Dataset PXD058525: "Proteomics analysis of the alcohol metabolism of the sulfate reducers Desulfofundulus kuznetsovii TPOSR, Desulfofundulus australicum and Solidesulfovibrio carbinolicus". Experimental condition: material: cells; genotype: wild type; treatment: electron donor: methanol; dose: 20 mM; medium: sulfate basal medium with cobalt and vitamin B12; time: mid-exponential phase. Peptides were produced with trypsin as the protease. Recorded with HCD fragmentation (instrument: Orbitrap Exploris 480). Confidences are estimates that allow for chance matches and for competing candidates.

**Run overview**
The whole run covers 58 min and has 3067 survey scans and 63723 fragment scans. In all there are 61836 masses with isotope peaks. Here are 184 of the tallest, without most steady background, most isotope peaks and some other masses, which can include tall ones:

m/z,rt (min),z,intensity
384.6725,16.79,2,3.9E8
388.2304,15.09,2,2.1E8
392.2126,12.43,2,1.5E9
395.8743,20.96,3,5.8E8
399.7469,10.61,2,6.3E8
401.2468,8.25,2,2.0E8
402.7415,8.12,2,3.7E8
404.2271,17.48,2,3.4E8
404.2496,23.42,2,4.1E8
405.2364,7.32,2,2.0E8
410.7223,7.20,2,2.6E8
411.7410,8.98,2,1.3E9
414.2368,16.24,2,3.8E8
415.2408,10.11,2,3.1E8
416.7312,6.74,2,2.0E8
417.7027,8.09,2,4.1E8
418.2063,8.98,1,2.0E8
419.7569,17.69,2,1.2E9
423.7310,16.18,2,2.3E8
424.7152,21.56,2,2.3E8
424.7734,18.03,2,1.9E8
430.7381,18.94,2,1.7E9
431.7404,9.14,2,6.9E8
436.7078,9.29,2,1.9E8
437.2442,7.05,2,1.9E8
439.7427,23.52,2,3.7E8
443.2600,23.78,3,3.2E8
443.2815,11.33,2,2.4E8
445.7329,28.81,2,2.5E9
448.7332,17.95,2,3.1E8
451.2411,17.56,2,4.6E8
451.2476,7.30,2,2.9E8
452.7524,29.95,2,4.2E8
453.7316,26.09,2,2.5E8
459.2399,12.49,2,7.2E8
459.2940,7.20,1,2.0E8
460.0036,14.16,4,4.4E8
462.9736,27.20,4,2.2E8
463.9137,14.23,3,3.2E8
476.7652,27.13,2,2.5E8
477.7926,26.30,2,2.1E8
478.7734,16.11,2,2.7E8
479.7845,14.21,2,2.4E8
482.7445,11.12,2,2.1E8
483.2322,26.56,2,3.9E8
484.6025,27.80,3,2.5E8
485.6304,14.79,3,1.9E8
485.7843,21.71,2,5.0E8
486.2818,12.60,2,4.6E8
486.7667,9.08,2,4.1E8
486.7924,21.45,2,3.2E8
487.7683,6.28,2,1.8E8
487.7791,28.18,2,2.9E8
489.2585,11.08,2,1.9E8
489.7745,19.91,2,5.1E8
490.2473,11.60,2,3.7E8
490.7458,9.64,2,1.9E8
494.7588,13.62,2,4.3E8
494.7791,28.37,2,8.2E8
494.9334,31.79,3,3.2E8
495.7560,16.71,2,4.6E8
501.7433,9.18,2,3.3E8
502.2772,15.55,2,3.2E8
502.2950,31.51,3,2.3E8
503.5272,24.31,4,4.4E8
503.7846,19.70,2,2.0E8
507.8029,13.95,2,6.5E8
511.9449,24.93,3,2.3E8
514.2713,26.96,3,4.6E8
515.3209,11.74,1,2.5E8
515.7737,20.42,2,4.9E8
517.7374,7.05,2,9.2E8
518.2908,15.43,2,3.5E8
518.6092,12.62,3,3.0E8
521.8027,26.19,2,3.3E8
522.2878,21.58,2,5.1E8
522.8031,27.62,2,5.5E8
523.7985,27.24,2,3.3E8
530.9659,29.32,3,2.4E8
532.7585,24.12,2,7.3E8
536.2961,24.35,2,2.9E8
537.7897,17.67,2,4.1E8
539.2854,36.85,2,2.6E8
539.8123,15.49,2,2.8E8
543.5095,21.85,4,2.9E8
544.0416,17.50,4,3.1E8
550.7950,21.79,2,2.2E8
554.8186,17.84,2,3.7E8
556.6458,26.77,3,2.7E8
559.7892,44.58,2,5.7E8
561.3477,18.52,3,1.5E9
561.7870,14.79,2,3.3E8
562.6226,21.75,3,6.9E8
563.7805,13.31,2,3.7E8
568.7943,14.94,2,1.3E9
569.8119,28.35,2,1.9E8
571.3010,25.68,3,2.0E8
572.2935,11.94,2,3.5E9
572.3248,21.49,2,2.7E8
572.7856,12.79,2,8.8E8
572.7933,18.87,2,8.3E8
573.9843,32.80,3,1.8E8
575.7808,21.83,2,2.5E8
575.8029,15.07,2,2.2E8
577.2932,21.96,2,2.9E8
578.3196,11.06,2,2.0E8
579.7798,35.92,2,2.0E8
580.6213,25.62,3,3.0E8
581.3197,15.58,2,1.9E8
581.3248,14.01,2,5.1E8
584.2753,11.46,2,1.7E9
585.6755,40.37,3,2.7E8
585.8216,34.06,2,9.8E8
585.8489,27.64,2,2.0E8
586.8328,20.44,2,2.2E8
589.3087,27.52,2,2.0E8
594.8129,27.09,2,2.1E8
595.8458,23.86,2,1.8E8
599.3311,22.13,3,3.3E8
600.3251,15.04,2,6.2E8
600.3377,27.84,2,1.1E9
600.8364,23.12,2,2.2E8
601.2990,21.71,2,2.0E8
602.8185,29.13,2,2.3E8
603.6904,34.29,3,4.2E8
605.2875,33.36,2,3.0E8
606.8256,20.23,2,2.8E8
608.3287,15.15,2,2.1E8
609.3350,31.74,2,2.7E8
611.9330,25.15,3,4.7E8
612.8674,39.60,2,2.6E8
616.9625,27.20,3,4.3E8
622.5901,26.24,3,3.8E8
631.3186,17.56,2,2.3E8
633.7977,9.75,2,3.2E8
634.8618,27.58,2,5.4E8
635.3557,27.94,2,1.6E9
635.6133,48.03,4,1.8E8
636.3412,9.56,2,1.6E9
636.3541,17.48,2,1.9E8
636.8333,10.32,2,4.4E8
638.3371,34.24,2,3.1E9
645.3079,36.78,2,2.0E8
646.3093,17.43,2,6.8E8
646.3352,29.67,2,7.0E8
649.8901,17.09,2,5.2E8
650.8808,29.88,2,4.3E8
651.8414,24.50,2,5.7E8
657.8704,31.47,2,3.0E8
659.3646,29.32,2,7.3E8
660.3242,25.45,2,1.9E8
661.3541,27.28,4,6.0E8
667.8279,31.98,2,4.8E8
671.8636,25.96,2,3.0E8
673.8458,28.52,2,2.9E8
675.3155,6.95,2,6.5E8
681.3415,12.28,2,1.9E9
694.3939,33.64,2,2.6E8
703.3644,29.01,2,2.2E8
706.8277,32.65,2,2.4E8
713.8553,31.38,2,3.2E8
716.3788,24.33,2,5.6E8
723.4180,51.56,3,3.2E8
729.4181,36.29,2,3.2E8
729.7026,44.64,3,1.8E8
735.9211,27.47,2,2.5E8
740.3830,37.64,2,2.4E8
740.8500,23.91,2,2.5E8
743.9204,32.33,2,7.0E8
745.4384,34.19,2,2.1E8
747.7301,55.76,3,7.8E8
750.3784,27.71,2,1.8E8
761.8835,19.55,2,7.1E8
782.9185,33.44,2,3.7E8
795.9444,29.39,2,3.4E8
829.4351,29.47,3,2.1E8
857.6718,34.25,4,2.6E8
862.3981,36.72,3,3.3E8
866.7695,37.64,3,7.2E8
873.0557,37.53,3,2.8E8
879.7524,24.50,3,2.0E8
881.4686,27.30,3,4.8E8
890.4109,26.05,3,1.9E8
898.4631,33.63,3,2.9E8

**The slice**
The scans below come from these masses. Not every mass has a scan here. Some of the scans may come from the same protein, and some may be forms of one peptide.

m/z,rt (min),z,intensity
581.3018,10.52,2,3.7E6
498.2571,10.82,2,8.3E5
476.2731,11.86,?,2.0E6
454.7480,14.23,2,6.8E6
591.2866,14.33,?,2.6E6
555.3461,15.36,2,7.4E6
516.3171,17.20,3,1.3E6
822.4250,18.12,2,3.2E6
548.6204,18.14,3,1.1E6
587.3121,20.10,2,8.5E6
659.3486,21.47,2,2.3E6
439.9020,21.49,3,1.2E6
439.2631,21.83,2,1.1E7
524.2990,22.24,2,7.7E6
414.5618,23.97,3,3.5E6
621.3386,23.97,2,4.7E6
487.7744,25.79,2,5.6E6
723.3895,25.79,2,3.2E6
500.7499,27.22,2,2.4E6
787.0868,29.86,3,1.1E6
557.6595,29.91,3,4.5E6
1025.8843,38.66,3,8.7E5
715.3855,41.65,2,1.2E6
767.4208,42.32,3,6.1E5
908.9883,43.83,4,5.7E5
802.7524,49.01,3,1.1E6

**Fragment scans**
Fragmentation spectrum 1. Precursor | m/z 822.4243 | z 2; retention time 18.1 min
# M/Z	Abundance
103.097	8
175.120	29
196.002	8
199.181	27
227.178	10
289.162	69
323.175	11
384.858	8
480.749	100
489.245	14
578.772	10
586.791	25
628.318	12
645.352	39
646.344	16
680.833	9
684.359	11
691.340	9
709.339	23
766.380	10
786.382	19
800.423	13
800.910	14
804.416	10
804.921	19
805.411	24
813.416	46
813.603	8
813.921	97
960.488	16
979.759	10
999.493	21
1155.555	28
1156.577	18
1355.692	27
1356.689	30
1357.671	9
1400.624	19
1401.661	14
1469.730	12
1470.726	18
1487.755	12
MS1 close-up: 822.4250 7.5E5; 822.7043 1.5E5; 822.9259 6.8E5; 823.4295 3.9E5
Leading candidate: ILGTSPDSIDRAENR
Confidence: 0.99
Source protein: Carbamoyl phosphate synthase large chain (carB, A0A4P6HKI8, Solidesulfovibrio carbinolicus)
Fragment annotation: y(1) = 175.12; a(2) = 199.18; b(2) = 227.18; y(2) = 289.16; y(8)²⁺ = 480.75; y(4) = 489.25; y(10)²⁺ = 586.79; y(5)-NH3 = 628.32; y(5) = 645.35; y(12)²⁺ = 680.83; b(7) = 684.36; y(13)²⁺ = 709.34; prec-H2O²⁺ = 813.42; prec-NH3²⁺ = 813.92; y(8) = 960.49; b(10) = 999.49; y(10)-NH3 = 1155.56; b(13) = 1355.69; b(13) isotope = 1356.69; y(13)-NH3 = 1400.62; b(14) = 1469.73; b(14) isotope = 1470.73

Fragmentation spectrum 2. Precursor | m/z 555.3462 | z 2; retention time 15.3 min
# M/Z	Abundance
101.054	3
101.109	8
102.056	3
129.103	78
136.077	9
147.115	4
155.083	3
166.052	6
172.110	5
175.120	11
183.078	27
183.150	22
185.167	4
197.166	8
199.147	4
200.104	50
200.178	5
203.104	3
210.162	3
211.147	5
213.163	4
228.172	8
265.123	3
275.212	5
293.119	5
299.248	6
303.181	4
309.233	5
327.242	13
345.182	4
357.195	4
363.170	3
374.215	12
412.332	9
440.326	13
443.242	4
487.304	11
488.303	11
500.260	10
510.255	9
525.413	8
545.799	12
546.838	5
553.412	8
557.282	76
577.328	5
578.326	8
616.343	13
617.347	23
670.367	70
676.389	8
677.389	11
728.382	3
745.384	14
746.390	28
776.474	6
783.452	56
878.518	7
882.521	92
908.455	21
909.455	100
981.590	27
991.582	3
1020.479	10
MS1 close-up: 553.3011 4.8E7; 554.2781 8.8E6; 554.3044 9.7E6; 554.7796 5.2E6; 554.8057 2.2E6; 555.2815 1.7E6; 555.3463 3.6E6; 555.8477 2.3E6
Leading candidate: KVVILGGGPNR
Confidence: 0.99
Source protein: Carbamoyl phosphate synthase large chain (carB, A0A4P6HKI8, Solidesulfovibrio carbinolicus)
Fragment annotation: a(1) = 101.11; GP internal = 155.08; y(1) = 175.12; VI-CO internal = 185.17; VV internal = 199.15; a(2) = 200.18; b(2)-H2O = 210.16; b(2)-NH3 = 211.15; VI internal = 213.16; b(2) = 228.17; a(3) = 299.25; b(3)-H2O = 309.23; b(3) = 327.24; a(4) = 412.33; b(4) = 440.33; y(4) = 443.24; y(5) = 500.26; a(5) = 525.41; prec-NH3²⁺ = 546.84; b(5) = 553.41; y(6) = 557.28; y(7) = 670.37; y(8) = 783.45; y(9) = 882.52; y(10) = 981.59
Likely interfering peptide: AQYEEIAQR, charge 2, m/z 554.28; its peaks: b(2) = 200.10; y(2) = 303.18; b(3) = 363.17; y(3) = 374.22; y(4) = 487.30; y(5) = 616.34; y(6) = 745.38; y(7) = 908.46

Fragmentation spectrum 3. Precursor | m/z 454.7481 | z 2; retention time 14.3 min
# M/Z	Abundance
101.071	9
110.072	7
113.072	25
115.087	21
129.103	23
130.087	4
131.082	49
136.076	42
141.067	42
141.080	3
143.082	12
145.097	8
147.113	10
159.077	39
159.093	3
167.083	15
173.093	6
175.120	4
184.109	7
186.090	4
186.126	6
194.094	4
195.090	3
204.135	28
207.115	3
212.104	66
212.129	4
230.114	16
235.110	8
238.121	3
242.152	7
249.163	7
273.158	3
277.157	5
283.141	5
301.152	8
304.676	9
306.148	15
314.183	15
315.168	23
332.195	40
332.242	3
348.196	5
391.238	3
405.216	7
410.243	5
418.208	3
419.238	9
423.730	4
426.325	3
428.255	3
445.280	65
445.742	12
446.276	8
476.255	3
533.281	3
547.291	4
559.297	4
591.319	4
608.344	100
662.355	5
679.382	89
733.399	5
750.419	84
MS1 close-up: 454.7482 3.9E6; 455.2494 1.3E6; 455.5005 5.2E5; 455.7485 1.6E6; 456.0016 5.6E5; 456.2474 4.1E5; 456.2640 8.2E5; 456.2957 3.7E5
Leading candidate: GTAAYLQGK
Confidence: 0.99
Source protein: Carbamoyl phosphate synthase large chain (carB, A0A4P6HKI8, Solidesulfovibrio carbinolicus)
Fragment annotation: Q immonium = 101.07; AA-CO internal = 115.09; y(1)-H2O = 129.10; y(1)-NH3 = 130.09; a(2) = 131.08; Y immonium = 136.08; b(2)-H2O = 141.07; AA internal = 143.08; TA-CO internal = 145.10; y(1) = 147.11; b(2) = 159.08; TA internal = 173.09; QG internal = 186.09; y(2)-H2O = 186.13; y(2) = 204.14; AY-CO internal = 207.12; b(3)-H2O = 212.10; b(3) = 230.11; AY internal = 235.11; LQ internal = 242.15; YL-CO internal = 249.16; a(4) = 273.16; YL internal = 277.16; b(4)-H2O = 283.14; b(4) = 301.15; y(5)²⁺ = 304.68; AAY internal = 306.15; y(3)-H2O = 314.18; y(3)-NH3 = 315.17; y(3) = 332.20; AYL internal = 348.20; YLQ internal = 405.22; y(4)-NH3 = 428.26; y(4) = 445.28; prec-H2O²⁺ = 445.74; AYLQ internal = 476.26; y(5)-NH3 = 591.32; y(5) = 608.34; y(6)-NH3 = 662.36; y(6) = 679.38; y(7)-NH3 = 733.40; y(7) = 750.42

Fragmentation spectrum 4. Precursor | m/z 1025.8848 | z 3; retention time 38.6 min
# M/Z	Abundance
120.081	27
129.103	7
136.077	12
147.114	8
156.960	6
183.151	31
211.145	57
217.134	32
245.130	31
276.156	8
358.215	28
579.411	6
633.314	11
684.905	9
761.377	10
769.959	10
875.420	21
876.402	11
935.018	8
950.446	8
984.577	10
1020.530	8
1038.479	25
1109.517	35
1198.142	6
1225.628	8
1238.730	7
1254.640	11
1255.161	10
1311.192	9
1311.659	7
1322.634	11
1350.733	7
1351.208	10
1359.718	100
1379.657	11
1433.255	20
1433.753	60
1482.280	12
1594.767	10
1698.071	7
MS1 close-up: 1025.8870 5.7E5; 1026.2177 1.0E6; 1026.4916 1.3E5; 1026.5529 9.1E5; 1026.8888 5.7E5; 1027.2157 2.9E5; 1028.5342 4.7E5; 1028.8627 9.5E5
Leading candidate: IPFPIIVRPAYTLGGTGGGVAYNQEDLEK
Confidence: 0.99
Source protein: Carbamoyl phosphate synthase large chain (carB, A0A4P6HKI8, Solidesulfovibrio carbinolicus)
Fragment annotation: F immonium = 120.08; y(1)-H2O = 129.10; Y immonium = 136.08; y(1) = 147.11; a(2) = 183.15; b(2) = 211.15; PF-CO internal = 217.13; PF internal = 245.13; y(2) = 276.16; b(3) = 358.22; y(5) = 633.31; b(12)²⁺ = 684.91; y(6) = 761.38; b(14)²⁺ = 769.96; y(7) = 875.42; y(8) = 1038.48; y(9) = 1109.52; y(24)²⁺ = 1254.64; y(25)²⁺ = 1311.19; y(12) = 1322.63; y(26)-NH3²⁺ = 1351.21; y(26)²⁺ = 1359.72; y(13) = 1379.66; y(27)²⁺ = 1433.26; y(27)²⁺ isotope = 1433.75

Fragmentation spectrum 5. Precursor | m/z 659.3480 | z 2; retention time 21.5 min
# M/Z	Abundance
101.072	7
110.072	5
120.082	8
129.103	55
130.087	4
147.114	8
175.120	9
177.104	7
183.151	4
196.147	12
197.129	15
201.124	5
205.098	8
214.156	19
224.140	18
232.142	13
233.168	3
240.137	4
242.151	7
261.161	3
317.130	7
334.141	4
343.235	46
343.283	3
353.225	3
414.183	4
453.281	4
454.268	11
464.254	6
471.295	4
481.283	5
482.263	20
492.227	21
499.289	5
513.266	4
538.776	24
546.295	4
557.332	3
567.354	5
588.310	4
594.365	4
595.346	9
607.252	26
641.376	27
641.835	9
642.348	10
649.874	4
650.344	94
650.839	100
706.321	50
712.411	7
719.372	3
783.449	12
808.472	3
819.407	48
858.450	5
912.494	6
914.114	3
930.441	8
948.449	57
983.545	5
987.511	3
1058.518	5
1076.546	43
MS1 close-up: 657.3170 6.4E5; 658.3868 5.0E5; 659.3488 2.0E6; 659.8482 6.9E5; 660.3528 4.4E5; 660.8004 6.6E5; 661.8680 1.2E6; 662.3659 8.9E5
Leading candidate: QLKEIVDMEGR
Confidence: 0.99
Source protein: Carbamoyl phosphate synthase large chain (carB, A0A4P6HKI8, Solidesulfovibrio carbinolicus)
Fragment annotation: a(1) = 101.07; y(1) = 175.12; a(2) = 214.16; b(2)-H2O = 224.14; y(2) = 232.14; b(2) = 242.15; a(4) = 471.30; b(4)-H2O = 481.28; b(4)-NH3 = 482.26; y(4) = 492.23; b(4) = 499.29; y(9)²⁺ = 538.78; b(5)-H2O = 594.37; b(5)-NH3 = 595.35; y(5) = 607.25; prec-H2O²⁺ = 650.34; prec-NH3²⁺ = 650.84; y(6) = 706.32; y(7) = 819.41; y(8)-H2O = 930.44; y(8) = 948.45; y(9) = 1076.55
Likely interfering peptide: GFEAEAAPQGALR, charge 2, m/z 658.83; its peaks: b(2) = 205.10; b(3) = 334.14; y(6) = 641.38; y(7) = 712.41; y(8) = 783.45; y(9) = 912.49

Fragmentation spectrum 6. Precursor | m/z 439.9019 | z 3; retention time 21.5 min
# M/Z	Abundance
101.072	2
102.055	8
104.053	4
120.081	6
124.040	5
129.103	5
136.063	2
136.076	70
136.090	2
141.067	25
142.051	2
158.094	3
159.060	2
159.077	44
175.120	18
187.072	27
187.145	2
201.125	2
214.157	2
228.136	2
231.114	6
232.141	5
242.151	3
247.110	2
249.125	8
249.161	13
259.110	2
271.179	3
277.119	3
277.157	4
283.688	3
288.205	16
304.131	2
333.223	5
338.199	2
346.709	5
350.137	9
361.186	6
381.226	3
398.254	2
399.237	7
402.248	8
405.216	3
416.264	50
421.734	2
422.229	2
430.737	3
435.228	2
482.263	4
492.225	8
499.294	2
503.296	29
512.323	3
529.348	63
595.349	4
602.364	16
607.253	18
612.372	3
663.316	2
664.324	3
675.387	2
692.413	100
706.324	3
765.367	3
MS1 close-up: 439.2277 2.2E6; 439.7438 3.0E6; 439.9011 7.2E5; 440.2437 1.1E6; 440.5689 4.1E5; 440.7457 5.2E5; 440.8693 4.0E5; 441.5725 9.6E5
The same neutral mass as scan 5, at another charge and at about the same time. Recurring here: that scan's b(2), b(4), y(1), y(2), y(4), y(5) and y(6).
Leading candidate: QLKEIVDMEGR
Confidence: 0.90
Source protein: Carbamoyl phosphate synthase large chain (carB, A0A4P6HKI8, Solidesulfovibrio carbinolicus)
Fragment annotation: a(1) = 101.07; E immonium = 102.06; M immonium = 104.05; y(1)-NH3 = 158.09; y(1) = 175.12; a(2) = 214.16; y(2) = 232.14; b(2) = 242.15; y(5)²⁺ = 304.13; y(3) = 361.19; b(4)-NH3 = 482.26; y(4) = 492.23; b(4) = 499.29; b(5)-NH3 = 595.35; y(5) = 607.25; b(5) = 612.37; y(6) = 706.32

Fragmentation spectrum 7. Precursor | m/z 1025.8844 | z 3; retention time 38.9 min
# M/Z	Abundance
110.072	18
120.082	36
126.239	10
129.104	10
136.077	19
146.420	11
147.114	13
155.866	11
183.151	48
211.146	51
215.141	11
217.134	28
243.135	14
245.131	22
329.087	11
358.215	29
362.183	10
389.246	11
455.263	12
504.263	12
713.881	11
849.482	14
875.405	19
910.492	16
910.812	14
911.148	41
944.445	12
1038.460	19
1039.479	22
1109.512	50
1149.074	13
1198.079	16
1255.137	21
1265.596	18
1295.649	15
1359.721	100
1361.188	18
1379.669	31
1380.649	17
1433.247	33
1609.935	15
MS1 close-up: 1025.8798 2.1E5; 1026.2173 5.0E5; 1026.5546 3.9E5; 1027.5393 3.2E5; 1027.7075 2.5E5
Same precursor as scan 4 and at about the same time. Recurring here: that scan's b(3), y(1), y(7), y(8), y(9), y(13), y(26)²⁺ and y(27)²⁺.
Leading candidate: IPFPIIVRPAYTLGGTGGGVAYNQEDLEK
Confidence: 0.90
Source protein: Carbamoyl phosphate synthase large chain (carB, A0A4P6HKI8, Solidesulfovibrio carbinolicus)
Fragment annotation: F immonium = 120.08; Y immonium = 136.08; y(1) = 147.11; a(2) = 183.15; b(2) = 211.15; TL internal = 215.14; PF-CO internal = 217.13; LE internal = 243.14; PF internal = 245.13; b(3) = 358.22; y(3) = 389.25; b(4) = 455.26; y(4) = 504.26; y(7) = 875.41; y(8) = 1038.46; y(9) = 1109.51; y(23)²⁺ = 1198.08; y(11) = 1265.60; y(26)²⁺ = 1359.72; y(13) = 1379.67; y(27)²⁺ = 1433.25

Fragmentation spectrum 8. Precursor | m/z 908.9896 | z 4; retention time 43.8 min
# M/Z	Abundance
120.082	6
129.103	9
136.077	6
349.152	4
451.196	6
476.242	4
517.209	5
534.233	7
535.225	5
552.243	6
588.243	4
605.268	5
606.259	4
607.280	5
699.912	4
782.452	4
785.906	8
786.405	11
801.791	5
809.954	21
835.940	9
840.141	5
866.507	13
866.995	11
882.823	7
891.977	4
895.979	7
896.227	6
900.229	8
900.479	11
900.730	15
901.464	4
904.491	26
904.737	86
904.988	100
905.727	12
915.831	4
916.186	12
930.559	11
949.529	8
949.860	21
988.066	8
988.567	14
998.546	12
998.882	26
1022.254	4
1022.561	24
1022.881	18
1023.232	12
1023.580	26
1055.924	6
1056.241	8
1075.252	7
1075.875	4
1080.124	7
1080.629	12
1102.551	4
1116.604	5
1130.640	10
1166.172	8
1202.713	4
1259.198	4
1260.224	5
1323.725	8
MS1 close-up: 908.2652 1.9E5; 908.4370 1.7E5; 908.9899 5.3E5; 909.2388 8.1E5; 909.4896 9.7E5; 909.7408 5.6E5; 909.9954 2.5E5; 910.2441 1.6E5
Leading candidate: QPANGTAFTVEDAATIADKIGYPVVVRPSYVLGGR
Confidence: 0.90
Source protein: Carbamoyl phosphate synthase large chain (carB, A0A4P6HKI8, Solidesulfovibrio carbinolicus)
Fragment annotation: F immonium = 120.08; Y immonium = 136.08; b(5)-NH3 = 451.20; b(6)-NH3 = 552.24; y(13)²⁺ = 699.91; y(15)²⁺ = 809.95; y(16)²⁺ = 866.51; y(25)³⁺ = 882.82; prec-H2O⁴⁺ = 904.49; prec-NH3⁴⁺ = 904.74; prec-NH3⁴⁺ isotope = 904.99; y(26)³⁺ = 915.83; y(17)²⁺ = 930.56; y(27)³⁺ = 949.53; y(27)³⁺ isotope = 949.86; y(18)²⁺ = 988.07; y(18)²⁺ isotope = 988.57; y(28)³⁺ = 998.55; y(28)³⁺ isotope = 998.88; y(19)²⁺ = 1023.58; y(30)³⁺ = 1055.92; y(20)²⁺ = 1080.12; y(20)²⁺ isotope = 1080.63; y(21)²⁺ = 1130.64; y(22)²⁺ = 1166.17; y(11) = 1202.71; y(24)²⁺ = 1259.20; y(25)²⁺ = 1323.73

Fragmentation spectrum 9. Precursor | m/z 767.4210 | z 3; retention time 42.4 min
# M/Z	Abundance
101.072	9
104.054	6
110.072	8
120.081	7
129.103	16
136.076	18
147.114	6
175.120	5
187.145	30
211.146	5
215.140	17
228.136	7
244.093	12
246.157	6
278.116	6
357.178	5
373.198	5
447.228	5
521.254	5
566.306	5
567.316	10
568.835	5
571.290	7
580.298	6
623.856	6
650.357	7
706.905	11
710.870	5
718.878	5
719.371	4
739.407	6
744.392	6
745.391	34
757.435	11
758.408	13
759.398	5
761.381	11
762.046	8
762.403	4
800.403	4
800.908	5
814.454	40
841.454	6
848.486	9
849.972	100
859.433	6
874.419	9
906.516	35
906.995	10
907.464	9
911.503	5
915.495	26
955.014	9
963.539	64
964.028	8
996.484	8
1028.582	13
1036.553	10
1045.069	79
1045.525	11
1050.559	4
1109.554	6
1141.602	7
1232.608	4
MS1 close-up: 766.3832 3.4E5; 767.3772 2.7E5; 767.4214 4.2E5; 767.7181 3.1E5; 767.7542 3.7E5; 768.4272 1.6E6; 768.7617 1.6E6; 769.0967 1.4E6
Leading candidate: KNGFSDPQLATILGLPSSLDAR
Confidence: 0.90
Source protein: Carbamoyl phosphate synthase large chain (carB, A0A4P6HKI8, Solidesulfovibrio carbinolicus)
Fragment annotation: Q immonium = 101.07; F immonium = 120.08; y(1) = 175.12; y(2) = 246.16; y(7)²⁺ = 373.20; b(10)-NH3²⁺ = 521.25; b(11)-H2O²⁺ = 571.29; b(11)²⁺ = 580.30; y(7) = 745.39; y(8)-NH3 = 841.45; b(8) = 874.42; y(9) = 915.50; y(10) = 1028.58

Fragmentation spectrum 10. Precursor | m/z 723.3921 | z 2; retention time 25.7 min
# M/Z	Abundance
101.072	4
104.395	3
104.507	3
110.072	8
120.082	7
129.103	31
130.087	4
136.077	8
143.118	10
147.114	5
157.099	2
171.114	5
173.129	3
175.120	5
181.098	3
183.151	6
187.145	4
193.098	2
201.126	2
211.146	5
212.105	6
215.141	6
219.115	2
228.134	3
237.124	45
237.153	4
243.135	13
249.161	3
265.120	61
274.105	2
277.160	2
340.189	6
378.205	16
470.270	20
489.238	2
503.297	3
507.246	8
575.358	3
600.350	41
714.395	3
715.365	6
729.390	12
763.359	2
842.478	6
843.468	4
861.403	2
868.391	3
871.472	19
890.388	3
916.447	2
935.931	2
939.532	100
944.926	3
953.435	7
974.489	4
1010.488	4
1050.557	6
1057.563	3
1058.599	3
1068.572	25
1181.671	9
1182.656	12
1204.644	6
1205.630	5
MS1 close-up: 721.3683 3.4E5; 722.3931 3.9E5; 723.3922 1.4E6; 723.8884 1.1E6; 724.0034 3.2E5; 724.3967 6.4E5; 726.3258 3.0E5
Leading candidate: TYIEPIEPGTVAR
Confidence: 0.99
Source protein: Carbamoyl phosphate synthase large chain (carB, A0A4P6HKI8, Solidesulfovibrio carbinolicus)
Fragment annotation: Y immonium = 136.08; VA-CO internal = 143.12; VA internal = 171.11; TV-CO internal = 173.13; y(1) = 175.12; PI-CO internal = 183.15; TV internal = 201.13; PI internal = 211.15; IE-CO internal = 215.14; a(2) = 237.12; IE internal = 243.14; b(2) = 265.12; IEP internal = 340.19; b(3) = 378.21; y(9)²⁺ = 470.27; b(4)-H2O = 489.24; y(5) = 503.30; b(4) = 507.25; y(6) = 600.35; y(7) = 729.39; y(8) = 842.48; y(9) = 939.53; y(10)-H2O = 1050.56; y(10) = 1068.57; y(11) = 1181.67

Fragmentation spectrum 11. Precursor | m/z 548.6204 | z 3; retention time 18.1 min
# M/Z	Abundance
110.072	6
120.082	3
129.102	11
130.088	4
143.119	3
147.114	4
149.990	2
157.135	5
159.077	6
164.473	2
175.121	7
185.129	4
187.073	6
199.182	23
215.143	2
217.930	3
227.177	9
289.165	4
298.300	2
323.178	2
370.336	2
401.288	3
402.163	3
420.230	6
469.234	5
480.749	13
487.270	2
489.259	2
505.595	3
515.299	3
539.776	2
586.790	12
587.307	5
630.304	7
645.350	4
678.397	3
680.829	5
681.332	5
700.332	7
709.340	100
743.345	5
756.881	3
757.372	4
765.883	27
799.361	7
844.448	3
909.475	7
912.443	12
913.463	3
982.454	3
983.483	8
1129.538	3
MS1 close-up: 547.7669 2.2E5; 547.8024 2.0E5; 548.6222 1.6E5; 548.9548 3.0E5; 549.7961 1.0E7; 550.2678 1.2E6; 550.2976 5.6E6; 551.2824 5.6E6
Same neutral mass as scan 1, in a different charge state and at about the same time. The peaks in common include scan 1's b(2), y(1), y(2), y(5), y(8)²⁺, y(10)²⁺, y(12)²⁺ and y(13)²⁺.
Leading candidate: ILGTSPDSIDRAENR
Confidence: 0.99
Source protein: Carbamoyl phosphate synthase large chain (carB, A0A4P6HKI8, Solidesulfovibrio carbinolicus)
Fragment annotation: GT internal = 159.08; y(1) = 175.12; a(2) = 199.18; b(2) = 227.18; y(2) = 289.17; y(5)²⁺ = 323.18; y(8)²⁺ = 480.75; y(10)²⁺ = 586.79; y(11)²⁺ = 630.30; y(5) = 645.35; y(12)²⁺ = 680.83; y(12)²⁺ isotope = 681.33; y(13)-H2O²⁺ = 700.33; y(13)²⁺ = 709.34; y(6)-NH3 = 743.35; y(14)-H2O²⁺ = 756.88; y(14)-NH3²⁺ = 757.37; y(14)²⁺ = 765.88

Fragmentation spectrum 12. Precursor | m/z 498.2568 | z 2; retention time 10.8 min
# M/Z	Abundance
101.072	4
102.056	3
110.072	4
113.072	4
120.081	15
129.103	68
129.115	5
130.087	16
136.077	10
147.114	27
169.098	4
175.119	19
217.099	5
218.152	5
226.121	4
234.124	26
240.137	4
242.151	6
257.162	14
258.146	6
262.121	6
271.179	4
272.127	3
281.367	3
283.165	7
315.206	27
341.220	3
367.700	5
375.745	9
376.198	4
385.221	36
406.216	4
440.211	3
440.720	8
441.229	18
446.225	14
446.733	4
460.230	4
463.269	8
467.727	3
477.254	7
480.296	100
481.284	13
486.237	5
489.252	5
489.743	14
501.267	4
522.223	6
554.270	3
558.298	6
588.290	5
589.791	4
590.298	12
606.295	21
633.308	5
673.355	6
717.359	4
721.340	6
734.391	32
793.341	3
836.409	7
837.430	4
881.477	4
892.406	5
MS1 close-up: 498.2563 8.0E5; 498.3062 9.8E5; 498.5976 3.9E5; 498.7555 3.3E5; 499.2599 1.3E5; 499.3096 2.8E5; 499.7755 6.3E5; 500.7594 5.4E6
Leading candidate: NFKEAMQK
Confidence: 0.99
Source protein: Carbamoyl phosphate synthase large chain (carB, A0A4P6HKI8, Solidesulfovibrio carbinolicus)
Fragment annotation: Q immonium = 101.07; E immonium = 102.06; F immonium = 120.08; y(1)-H2O = 129.10; y(1)-NH3 = 130.09; y(1) = 147.11; a(2) = 234.12; y(2)-H2O = 257.16; y(2)-NH3 = 258.15; b(2) = 262.12; y(6)²⁺ = 367.70; y(3) = 406.22; y(7)²⁺ = 441.23; y(4)-NH3 = 460.23; y(4) = 477.25; prec-H2O²⁺ = 489.25; prec-NH3²⁺ = 489.74; y(5)-H2O = 588.29; b(5) = 590.30; y(5) = 606.30; y(6)-NH3 = 717.36; b(6) = 721.34; y(6) = 734.39

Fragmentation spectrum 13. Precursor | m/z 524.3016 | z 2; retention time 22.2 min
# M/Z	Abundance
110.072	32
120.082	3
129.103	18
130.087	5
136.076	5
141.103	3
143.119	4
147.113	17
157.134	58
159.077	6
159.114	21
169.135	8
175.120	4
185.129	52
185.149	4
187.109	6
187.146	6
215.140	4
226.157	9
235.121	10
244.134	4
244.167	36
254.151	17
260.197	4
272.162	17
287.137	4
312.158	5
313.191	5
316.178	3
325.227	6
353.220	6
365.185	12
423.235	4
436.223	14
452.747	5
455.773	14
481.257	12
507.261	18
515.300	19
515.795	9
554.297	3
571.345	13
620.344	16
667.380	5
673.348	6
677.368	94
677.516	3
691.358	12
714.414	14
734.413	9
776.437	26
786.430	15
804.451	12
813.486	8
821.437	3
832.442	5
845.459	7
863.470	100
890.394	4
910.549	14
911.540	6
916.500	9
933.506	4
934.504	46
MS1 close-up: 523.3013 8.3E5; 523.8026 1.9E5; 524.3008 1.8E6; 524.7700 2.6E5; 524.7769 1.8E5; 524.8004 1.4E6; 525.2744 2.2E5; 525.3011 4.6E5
Leading candidate: IASVGLAASMK
Confidence: 0.99
Source protein: Carbamoyl phosphate synthase large chain (carB, A0A4P6HKI8, Solidesulfovibrio carbinolicus)
Fragment annotation: y(1)-H2O = 129.10; y(1)-NH3 = 130.09; y(1) = 147.11; a(2) = 157.13; AS internal = 159.08; SV-CO internal = 159.11; b(2) = 185.13; SV internal = 187.11; a(3) = 244.17; b(3)-H2O = 254.15; b(3) = 272.16; GLAA internal = 313.19; b(4)-H2O = 353.22; y(3) = 365.19; y(9)-H2O²⁺ = 423.24; y(4) = 436.22; y(5) = 507.26; y(6) = 620.34; y(7) = 677.37; y(8) = 776.44; y(9)-H2O = 845.46; y(9) = 863.47; y(10)-H2O = 916.50; y(10) = 934.50

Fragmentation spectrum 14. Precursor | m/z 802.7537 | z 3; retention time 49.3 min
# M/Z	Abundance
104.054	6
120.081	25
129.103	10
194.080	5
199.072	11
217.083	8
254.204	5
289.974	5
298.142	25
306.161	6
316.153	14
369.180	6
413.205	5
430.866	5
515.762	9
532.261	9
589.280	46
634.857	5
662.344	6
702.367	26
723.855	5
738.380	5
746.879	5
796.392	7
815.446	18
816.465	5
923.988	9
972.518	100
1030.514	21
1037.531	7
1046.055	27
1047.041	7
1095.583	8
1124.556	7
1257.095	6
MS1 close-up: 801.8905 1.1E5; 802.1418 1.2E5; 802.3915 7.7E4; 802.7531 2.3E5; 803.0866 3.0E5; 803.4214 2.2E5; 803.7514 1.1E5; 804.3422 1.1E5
Leading candidate: ESVFPFNRFPGVDVLLGPEMR
Confidence: 0.99
Source protein: Carbamoyl phosphate synthase large chain (carB, A0A4P6HKI8, Solidesulfovibrio carbinolicus)
Fragment annotation: M immonium = 104.05; F immonium = 120.08; b(2)-H2O = 199.07; b(2) = 217.08; b(3)-H2O = 298.14; y(2) = 306.16; b(3) = 316.15; PGVD internal = 369.18; y(4) = 532.26; y(5) = 589.28; PFNRF internal = 662.34; y(6) = 702.37; b(13)²⁺ = 746.88; b(14)²⁺ = 796.39; y(7) = 815.45; y(16)²⁺ = 923.99; y(17)²⁺ = 972.52; y(18)-NH3²⁺ = 1037.53; y(18)²⁺ = 1046.06; y(19)²⁺ = 1095.58; b(9) = 1124.56

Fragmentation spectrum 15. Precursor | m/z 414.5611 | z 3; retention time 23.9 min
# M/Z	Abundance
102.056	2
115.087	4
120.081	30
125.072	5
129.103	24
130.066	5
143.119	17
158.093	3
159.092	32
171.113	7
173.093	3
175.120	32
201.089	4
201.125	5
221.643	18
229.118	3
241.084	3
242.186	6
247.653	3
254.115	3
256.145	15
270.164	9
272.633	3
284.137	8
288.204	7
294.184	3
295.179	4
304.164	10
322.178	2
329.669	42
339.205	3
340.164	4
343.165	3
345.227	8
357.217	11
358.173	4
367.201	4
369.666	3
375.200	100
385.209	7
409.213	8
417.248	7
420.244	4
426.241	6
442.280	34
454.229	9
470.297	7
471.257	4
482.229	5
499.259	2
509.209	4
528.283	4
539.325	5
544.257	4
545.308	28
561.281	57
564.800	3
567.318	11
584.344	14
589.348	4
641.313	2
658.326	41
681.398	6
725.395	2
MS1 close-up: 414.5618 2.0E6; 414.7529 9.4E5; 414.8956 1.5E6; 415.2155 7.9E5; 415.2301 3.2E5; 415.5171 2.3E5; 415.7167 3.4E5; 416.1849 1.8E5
Leading candidate: LKDLNPWAER
Confidence: 0.99
Source protein: Carbamoyl phosphate synthase large chain (carB, A0A4P6HKI8, Solidesulfovibrio carbinolicus)
Fragment annotation: E immonium = 102.06; y(1)-NH3 = 158.09; W immonium = 159.09; AE-CO internal = 173.09; y(1) = 175.12; AE internal = 201.09; DL-CO internal = 201.13; DL internal = 229.12; b(2) = 242.19; y(4)-NH3²⁺ = 272.63; y(2) = 304.16; y(5)²⁺ = 329.67; b(3)-H2O = 339.21; DLN internal = 343.17; b(3) = 357.22; y(3)-NH3 = 358.17; y(3) = 375.20; b(4) = 470.30; KDLN internal = 471.26; y(4)-NH3 = 544.26; y(4) = 561.28; y(9)²⁺ = 564.80; b(5)-NH3 = 567.32; b(5) = 584.34; y(5)-NH3 = 641.31; y(5) = 658.33; b(6) = 681.40

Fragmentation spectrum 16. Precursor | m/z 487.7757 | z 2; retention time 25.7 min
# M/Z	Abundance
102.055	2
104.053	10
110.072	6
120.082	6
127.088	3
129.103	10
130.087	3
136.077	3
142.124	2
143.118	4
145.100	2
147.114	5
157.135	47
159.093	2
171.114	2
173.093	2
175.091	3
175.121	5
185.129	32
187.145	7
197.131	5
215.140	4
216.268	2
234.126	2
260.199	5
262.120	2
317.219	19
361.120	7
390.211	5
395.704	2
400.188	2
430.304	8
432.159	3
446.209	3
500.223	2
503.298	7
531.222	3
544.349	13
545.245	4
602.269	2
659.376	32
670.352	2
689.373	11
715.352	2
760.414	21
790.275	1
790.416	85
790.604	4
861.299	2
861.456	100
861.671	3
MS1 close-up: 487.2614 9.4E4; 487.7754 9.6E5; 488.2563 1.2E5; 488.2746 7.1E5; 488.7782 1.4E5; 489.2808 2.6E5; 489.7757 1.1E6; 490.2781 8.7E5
Leading candidate: IAMDNIGLK
Confidence: 0.99
Source protein: Carbamoyl phosphate synthase large chain (carB, A0A4P6HKI8, Solidesulfovibrio carbinolicus)
Fragment annotation: M immonium = 104.05; y(1)-H2O = 129.10; y(1)-NH3 = 130.09; IG-CO internal = 143.12; y(1) = 147.11; a(2) = 157.14; IG internal = 171.11; b(2) = 185.13; y(2) = 260.20; y(3) = 317.22; MDN internal = 361.12; y(4) = 430.30; AMDN internal = 432.16; y(5) = 544.35; b(5) = 545.25; y(6) = 659.38; b(7) = 715.35; y(7) = 790.42; y(8) = 861.46

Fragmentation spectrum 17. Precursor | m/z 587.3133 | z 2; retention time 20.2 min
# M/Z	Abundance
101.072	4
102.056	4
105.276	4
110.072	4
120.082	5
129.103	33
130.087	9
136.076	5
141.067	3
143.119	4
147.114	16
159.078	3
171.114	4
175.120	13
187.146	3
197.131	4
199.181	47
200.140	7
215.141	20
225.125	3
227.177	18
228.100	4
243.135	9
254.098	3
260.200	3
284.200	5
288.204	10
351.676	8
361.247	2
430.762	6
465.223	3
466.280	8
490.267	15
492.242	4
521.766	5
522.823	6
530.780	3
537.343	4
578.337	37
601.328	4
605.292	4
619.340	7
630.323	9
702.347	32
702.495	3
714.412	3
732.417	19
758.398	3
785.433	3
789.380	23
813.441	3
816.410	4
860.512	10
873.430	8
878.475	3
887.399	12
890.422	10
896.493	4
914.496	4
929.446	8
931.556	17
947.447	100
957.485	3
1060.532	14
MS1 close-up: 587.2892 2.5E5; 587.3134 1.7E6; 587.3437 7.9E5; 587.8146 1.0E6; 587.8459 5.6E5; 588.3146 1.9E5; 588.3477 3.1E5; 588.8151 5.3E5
Against scan 1, this peptide measures about 470.22 Da lighter. The peaks in common include that scan's b(2) and y(1). Shifted by that mass, divided by the ion's charge: that scan's y(8) to 490.27 (y(4) here), y(10)²⁺ to 351.68 (y(6)²⁺ here).
Leading candidate: ILGTSPDSIDR
Confidence: 0.99
Source protein: Carbamoyl phosphate synthase large chain (carB, A0A4P6HKI8, Solidesulfovibrio carbinolicus)
Fragment annotation: GT-H2O internal = 141.07; LG-CO internal = 143.12; GT internal = 159.08; LG internal = 171.11; y(1) = 175.12; a(2) = 199.18; b(2) = 227.18; b(3) = 284.20; y(6)²⁺ = 351.68; y(9)-H2O²⁺ = 465.22; y(4) = 490.27; y(10)-H2O²⁺ = 521.77; y(5) = 605.29; y(6) = 702.35; y(7) = 789.38; y(8) = 890.42; y(9)-H2O = 929.45; y(9) = 947.45; y(10) = 1060.53
Likely interfering peptide: ELAKLEETIK, charge 2, m/z 587.34; its peaks: y(1) = 147.11; b(2) = 243.14; y(2) = 260.20; y(3) = 361.25; y(6) = 732.42; b(7) = 813.44; y(7) = 860.51; y(8) = 931.56

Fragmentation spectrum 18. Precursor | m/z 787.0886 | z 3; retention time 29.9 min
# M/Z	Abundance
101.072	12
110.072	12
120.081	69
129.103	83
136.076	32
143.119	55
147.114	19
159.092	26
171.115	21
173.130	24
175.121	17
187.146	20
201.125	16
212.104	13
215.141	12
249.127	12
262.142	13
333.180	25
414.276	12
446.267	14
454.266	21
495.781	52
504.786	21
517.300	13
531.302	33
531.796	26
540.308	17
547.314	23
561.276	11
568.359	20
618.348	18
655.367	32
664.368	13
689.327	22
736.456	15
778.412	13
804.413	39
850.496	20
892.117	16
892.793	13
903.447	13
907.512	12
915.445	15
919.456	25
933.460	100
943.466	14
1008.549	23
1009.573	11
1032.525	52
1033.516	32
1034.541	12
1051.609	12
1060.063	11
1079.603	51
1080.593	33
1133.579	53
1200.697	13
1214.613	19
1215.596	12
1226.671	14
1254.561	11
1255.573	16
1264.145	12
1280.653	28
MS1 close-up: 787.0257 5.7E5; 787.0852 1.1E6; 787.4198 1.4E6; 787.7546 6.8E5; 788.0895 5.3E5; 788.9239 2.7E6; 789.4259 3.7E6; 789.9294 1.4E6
Leading candidate: LGLRQPANGTAFTVEDAATIADK
Confidence: 0.99
Source protein: Carbamoyl phosphate synthase large chain (carB, A0A4P6HKI8, Solidesulfovibrio carbinolicus)
Fragment annotation: Q immonium = 101.07; F immonium = 120.08; y(1)-H2O = 129.10; a(2) = 143.12; y(1) = 147.11; b(2) = 171.12; TV-CO internal = 173.13; TI-CO internal = 187.15; TV internal = 201.13; TI internal = 215.14; FT internal = 249.13; y(2) = 262.14; y(3) = 333.18; y(4) = 446.27; b(9)²⁺ = 454.27; b(10)-H2O²⁺ = 495.78; b(10)²⁺ = 504.79; b(11)-H2O²⁺ = 531.30; b(11)-NH3²⁺ = 531.80; b(11)²⁺ = 540.31; y(5) = 547.31; b(5) = 568.36; y(6) = 618.35; b(13)-H2O²⁺ = 655.37; b(13)²⁺ = 664.37; b(7) = 736.46; b(15)²⁺ = 778.41; y(8) = 804.41; b(8) = 850.50; b(9) = 907.51; y(9)-H2O = 915.45; y(9) = 933.46; b(10) = 1008.55; y(10) = 1032.53; a(11) = 1051.61; b(11) = 1079.60; y(11) = 1133.58; b(12) = 1226.67; y(12) = 1280.65

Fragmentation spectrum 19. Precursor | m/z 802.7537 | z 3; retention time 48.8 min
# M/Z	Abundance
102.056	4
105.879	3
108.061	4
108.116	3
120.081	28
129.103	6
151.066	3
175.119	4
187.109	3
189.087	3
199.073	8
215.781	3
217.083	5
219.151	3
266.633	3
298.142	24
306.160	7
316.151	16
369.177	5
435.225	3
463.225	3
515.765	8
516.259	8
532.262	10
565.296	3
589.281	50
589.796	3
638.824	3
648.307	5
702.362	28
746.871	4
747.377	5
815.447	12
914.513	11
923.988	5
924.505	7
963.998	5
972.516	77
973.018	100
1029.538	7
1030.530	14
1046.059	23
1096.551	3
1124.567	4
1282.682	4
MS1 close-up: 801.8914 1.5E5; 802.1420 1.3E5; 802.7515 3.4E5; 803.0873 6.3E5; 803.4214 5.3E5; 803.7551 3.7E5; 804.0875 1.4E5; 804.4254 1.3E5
The same precursor as scan 14. Recurring here: scan 14's y(2), y(4), y(5), y(6), y(7), y(16)²⁺, y(17)²⁺ and y(18)²⁺.
Leading candidate: ESVFPFNRFPGVDVLLGPEMR
Confidence: 0.99
Source protein: Carbamoyl phosphate synthase large chain (carB, A0A4P6HKI8, Solidesulfovibrio carbinolicus)
Fragment annotation: a(1) = 102.06; F immonium = 120.08; y(1) = 175.12; SV internal = 187.11; a(2) = 189.09; b(2)-H2O = 199.07; b(2) = 217.08; y(4)²⁺ = 266.63; b(3)-H2O = 298.14; y(2) = 306.16; b(3) = 316.15; PGVD internal = 369.18; a(4) = 435.23; b(4) = 463.23; y(4) = 532.26; y(5) = 589.28; y(6) = 702.36; b(13)²⁺ = 746.87; b(13)²⁺ isotope = 747.38; y(7) = 815.45; y(8) = 914.51; y(16)²⁺ = 923.99; y(17)-NH3²⁺ = 964.00; y(17)²⁺ = 972.52; y(17)²⁺ isotope = 973.02; y(9) = 1029.54; y(18)²⁺ = 1046.06; b(9) = 1124.57; y(12) = 1282.68

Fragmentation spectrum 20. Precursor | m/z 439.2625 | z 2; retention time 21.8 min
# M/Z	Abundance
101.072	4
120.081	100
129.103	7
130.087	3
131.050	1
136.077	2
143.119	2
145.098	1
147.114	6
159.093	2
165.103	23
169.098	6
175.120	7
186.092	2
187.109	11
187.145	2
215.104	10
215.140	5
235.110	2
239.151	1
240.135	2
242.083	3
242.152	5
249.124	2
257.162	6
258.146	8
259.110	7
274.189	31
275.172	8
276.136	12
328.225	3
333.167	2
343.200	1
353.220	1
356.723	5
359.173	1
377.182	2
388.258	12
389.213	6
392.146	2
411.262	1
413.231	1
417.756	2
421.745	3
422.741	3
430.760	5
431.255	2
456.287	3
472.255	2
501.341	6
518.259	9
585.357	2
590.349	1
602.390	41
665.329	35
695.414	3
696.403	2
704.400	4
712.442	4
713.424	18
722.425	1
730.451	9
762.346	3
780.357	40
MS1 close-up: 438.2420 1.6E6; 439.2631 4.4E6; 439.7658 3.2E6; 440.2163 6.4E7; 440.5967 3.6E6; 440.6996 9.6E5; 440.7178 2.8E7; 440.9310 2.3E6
Leading candidate: FQTLLQK
Confidence: 0.99
Source protein: Carbamoyl phosphate synthase large chain (carB, A0A4P6HKI8, Solidesulfovibrio carbinolicus)
Fragment annotation: Q immonium = 101.07; F immonium = 120.08; y(1)-H2O = 129.10; y(1)-NH3 = 130.09; y(1) = 147.11; TL-CO internal = 187.15; TL internal = 215.14; LQ internal = 242.15; y(2)-H2O = 257.16; y(2)-NH3 = 258.15; b(2)-NH3 = 259.11; y(2) = 275.17; b(2) = 276.14; TLL internal = 328.23; QTL internal = 343.20; y(6)-H2O²⁺ = 356.72; b(3)-H2O = 359.17; b(3) = 377.18; y(3) = 388.26; QTLL internal = 456.29; b(4)-H2O = 472.26; y(4) = 501.34; y(5) = 602.39; y(6)-H2O = 712.44; y(6)-NH3 = 713.42; y(6) = 730.45

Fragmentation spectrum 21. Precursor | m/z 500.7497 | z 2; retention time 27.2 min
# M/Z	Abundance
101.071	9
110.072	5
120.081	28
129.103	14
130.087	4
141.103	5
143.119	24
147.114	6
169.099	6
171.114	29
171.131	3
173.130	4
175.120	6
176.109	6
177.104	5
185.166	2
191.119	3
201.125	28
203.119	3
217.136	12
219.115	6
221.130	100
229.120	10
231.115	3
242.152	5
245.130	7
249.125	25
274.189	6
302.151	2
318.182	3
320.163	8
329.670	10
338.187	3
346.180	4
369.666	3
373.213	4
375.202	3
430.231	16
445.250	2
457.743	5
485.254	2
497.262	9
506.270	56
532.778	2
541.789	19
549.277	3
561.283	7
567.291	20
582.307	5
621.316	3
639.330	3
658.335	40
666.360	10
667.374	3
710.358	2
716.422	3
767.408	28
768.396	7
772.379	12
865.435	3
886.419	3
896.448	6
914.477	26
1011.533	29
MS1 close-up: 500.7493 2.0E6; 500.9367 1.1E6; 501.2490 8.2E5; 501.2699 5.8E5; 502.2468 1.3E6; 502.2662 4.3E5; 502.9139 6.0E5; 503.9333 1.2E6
Against scan 15, this peptide measures about 241.18 Da lighter. The peaks in common include that scan's y(1), y(3), y(4), y(5) and y(5)²⁺. Shifted by that mass: scan 15's b(4) to 229.12 (b(2) here).
Leading candidate: DLNPWAER
Confidence: 0.98
Source protein: Carbamoyl phosphate synthase large chain (carB, A0A4P6HKI8, Solidesulfovibrio carbinolicus)
Fragment annotation: y(1) = 175.12; a(2) = 201.13; b(2) = 229.12; y(5)²⁺ = 329.67; y(3) = 375.20; y(4) = 561.28; y(5) = 658.34; y(6) = 772.38
Likely interfering peptide: TFAVAPFTVHGPEK, charge 3, m/z 500.94; its peaks: y(1) = 147.11; b(2) = 249.13; b(3) = 320.16; y(3) = 373.21; y(4) = 430.23; y(5) = 567.29; y(6) = 666.36; y(7) = 767.41; y(8) = 914.48; y(9) = 1011.53

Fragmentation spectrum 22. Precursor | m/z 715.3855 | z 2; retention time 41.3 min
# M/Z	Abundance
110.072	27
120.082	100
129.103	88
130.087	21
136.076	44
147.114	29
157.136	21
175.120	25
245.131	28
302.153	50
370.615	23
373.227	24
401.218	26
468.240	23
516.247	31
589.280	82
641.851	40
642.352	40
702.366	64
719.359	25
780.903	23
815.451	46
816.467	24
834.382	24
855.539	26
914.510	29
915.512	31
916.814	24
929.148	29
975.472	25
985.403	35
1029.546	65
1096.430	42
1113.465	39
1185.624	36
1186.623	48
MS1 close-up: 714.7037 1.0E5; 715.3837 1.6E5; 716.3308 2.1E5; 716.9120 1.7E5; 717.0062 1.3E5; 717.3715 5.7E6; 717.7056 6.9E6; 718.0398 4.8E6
Relative to scan 14, this peptide measures about 976.48 Da lighter. The peaks in common include scan 14's y(5), y(6) and y(7).
Leading candidate: FPGVDVLLGPEMR
Confidence: 0.99
Source protein: Carbamoyl phosphate synthase large chain (carB, A0A4P6HKI8, Solidesulfovibrio carbinolicus)
Fragment annotation: F immonium = 120.08; y(1) = 175.12; b(2) = 245.13; b(3) = 302.15; a(4) = 373.23; b(4) = 401.22; b(5) = 516.25; y(5) = 589.28; y(12)²⁺ = 641.85; y(12)²⁺ isotope = 642.35; y(6) = 702.37; y(7) = 815.45; y(8) = 914.51; y(8) isotope = 915.51; y(9) = 1029.55; y(11) = 1185.62; y(11) isotope = 1186.62

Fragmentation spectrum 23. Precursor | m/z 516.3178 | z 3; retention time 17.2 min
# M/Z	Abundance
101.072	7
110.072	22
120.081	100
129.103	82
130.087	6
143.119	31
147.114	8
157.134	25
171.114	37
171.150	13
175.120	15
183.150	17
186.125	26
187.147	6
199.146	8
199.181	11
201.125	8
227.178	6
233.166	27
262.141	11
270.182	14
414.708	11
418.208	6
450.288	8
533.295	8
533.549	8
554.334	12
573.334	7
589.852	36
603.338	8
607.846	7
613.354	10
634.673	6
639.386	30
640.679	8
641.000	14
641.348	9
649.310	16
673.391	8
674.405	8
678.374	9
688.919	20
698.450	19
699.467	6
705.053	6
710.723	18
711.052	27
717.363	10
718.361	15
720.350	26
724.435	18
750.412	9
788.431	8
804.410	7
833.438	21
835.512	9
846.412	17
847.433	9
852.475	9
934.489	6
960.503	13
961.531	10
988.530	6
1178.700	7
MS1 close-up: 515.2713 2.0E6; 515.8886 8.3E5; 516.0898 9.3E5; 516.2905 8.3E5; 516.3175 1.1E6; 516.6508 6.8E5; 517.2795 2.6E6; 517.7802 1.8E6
Leading candidate: VAVVASGKHPILIDK
Confidence: 0.99
Source protein: Carbamoyl phosphate synthase large chain (carB, A0A4P6HKI8, Solidesulfovibrio carbinolicus)
Fragment annotation: H immonium = 110.07; y(1)-H2O = 129.10; y(1)-NH3 = 130.09; a(2) = 143.12; y(1) = 147.11; b(2) = 171.11; y(2) = 262.14; b(3) = 270.18; y(10)²⁺ = 554.33; y(11)²⁺ = 589.85; y(12)²⁺ = 639.39; y(13)²⁺ = 688.92; y(6) = 698.45; y(14)²⁺ = 724.44; y(7) = 835.51; y(11) = 1178.70

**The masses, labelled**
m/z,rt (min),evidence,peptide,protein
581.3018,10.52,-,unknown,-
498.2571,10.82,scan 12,NFKEAMQK,carB
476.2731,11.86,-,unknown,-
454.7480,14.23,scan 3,GTAAYLQGK,carB
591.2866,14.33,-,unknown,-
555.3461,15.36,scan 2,KVVILGGGPNR,carB
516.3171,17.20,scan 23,VAVVASGKHPILIDK,carB
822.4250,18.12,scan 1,ILGTSPDSIDRAENR,carB
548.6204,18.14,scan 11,ILGTSPDSIDRAENR,carB
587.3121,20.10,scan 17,ILGTSPDSIDR,carB
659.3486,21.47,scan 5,QLKEIVDMEGR,carB
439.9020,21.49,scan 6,QLKEIVDMEGR,carB
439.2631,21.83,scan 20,FQTLLQK,carB
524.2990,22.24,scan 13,IASVGLAASMK,carB
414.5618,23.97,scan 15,LKDLNPWAER,carB
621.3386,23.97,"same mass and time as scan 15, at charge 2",LKDLNPWAER,carB
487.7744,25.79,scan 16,IAMDNIGLK,carB
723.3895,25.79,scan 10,TYIEPIEPGTVAR,carB
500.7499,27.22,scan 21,DLNPWAER,carB
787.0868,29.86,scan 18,LGLRQPANGTAFTVEDAATIADK,carB
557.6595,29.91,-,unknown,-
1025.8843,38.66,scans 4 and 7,IPFPIIVRPAYTLGGTGGGVAYNQEDLEK,carB
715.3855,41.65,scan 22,FPGVDVLLGPEMR,carB
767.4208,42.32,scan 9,KNGFSDPQLATILGLPSSLDAR,carB
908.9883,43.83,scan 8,QPANGTAFTVEDAATIADKIGYPVVVRPSYVLGGR,carB
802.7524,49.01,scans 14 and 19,ESVFPFNRFPGVDVLLGPEMR,carB

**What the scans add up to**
- Scans 1, 2, 3, 4, 5, 6, 7, 8, 9, 10, 11, 12, 13, 14, 15, 16, 17, 18, 19, 20, 21, 22 and 23: 19 peptides of Carbamoyl phosphate synthase large chain (carB, A0A4P6HKI8, Solidesulfovibrio carbinolicus). These scans cover residues 64-76, 134-142, 162-201, 389-396, 463-473, 498-519, 565-575, 665-679, 682-727, 744-758, 878-887, 896-916 and 980-988 of its 1078 residues.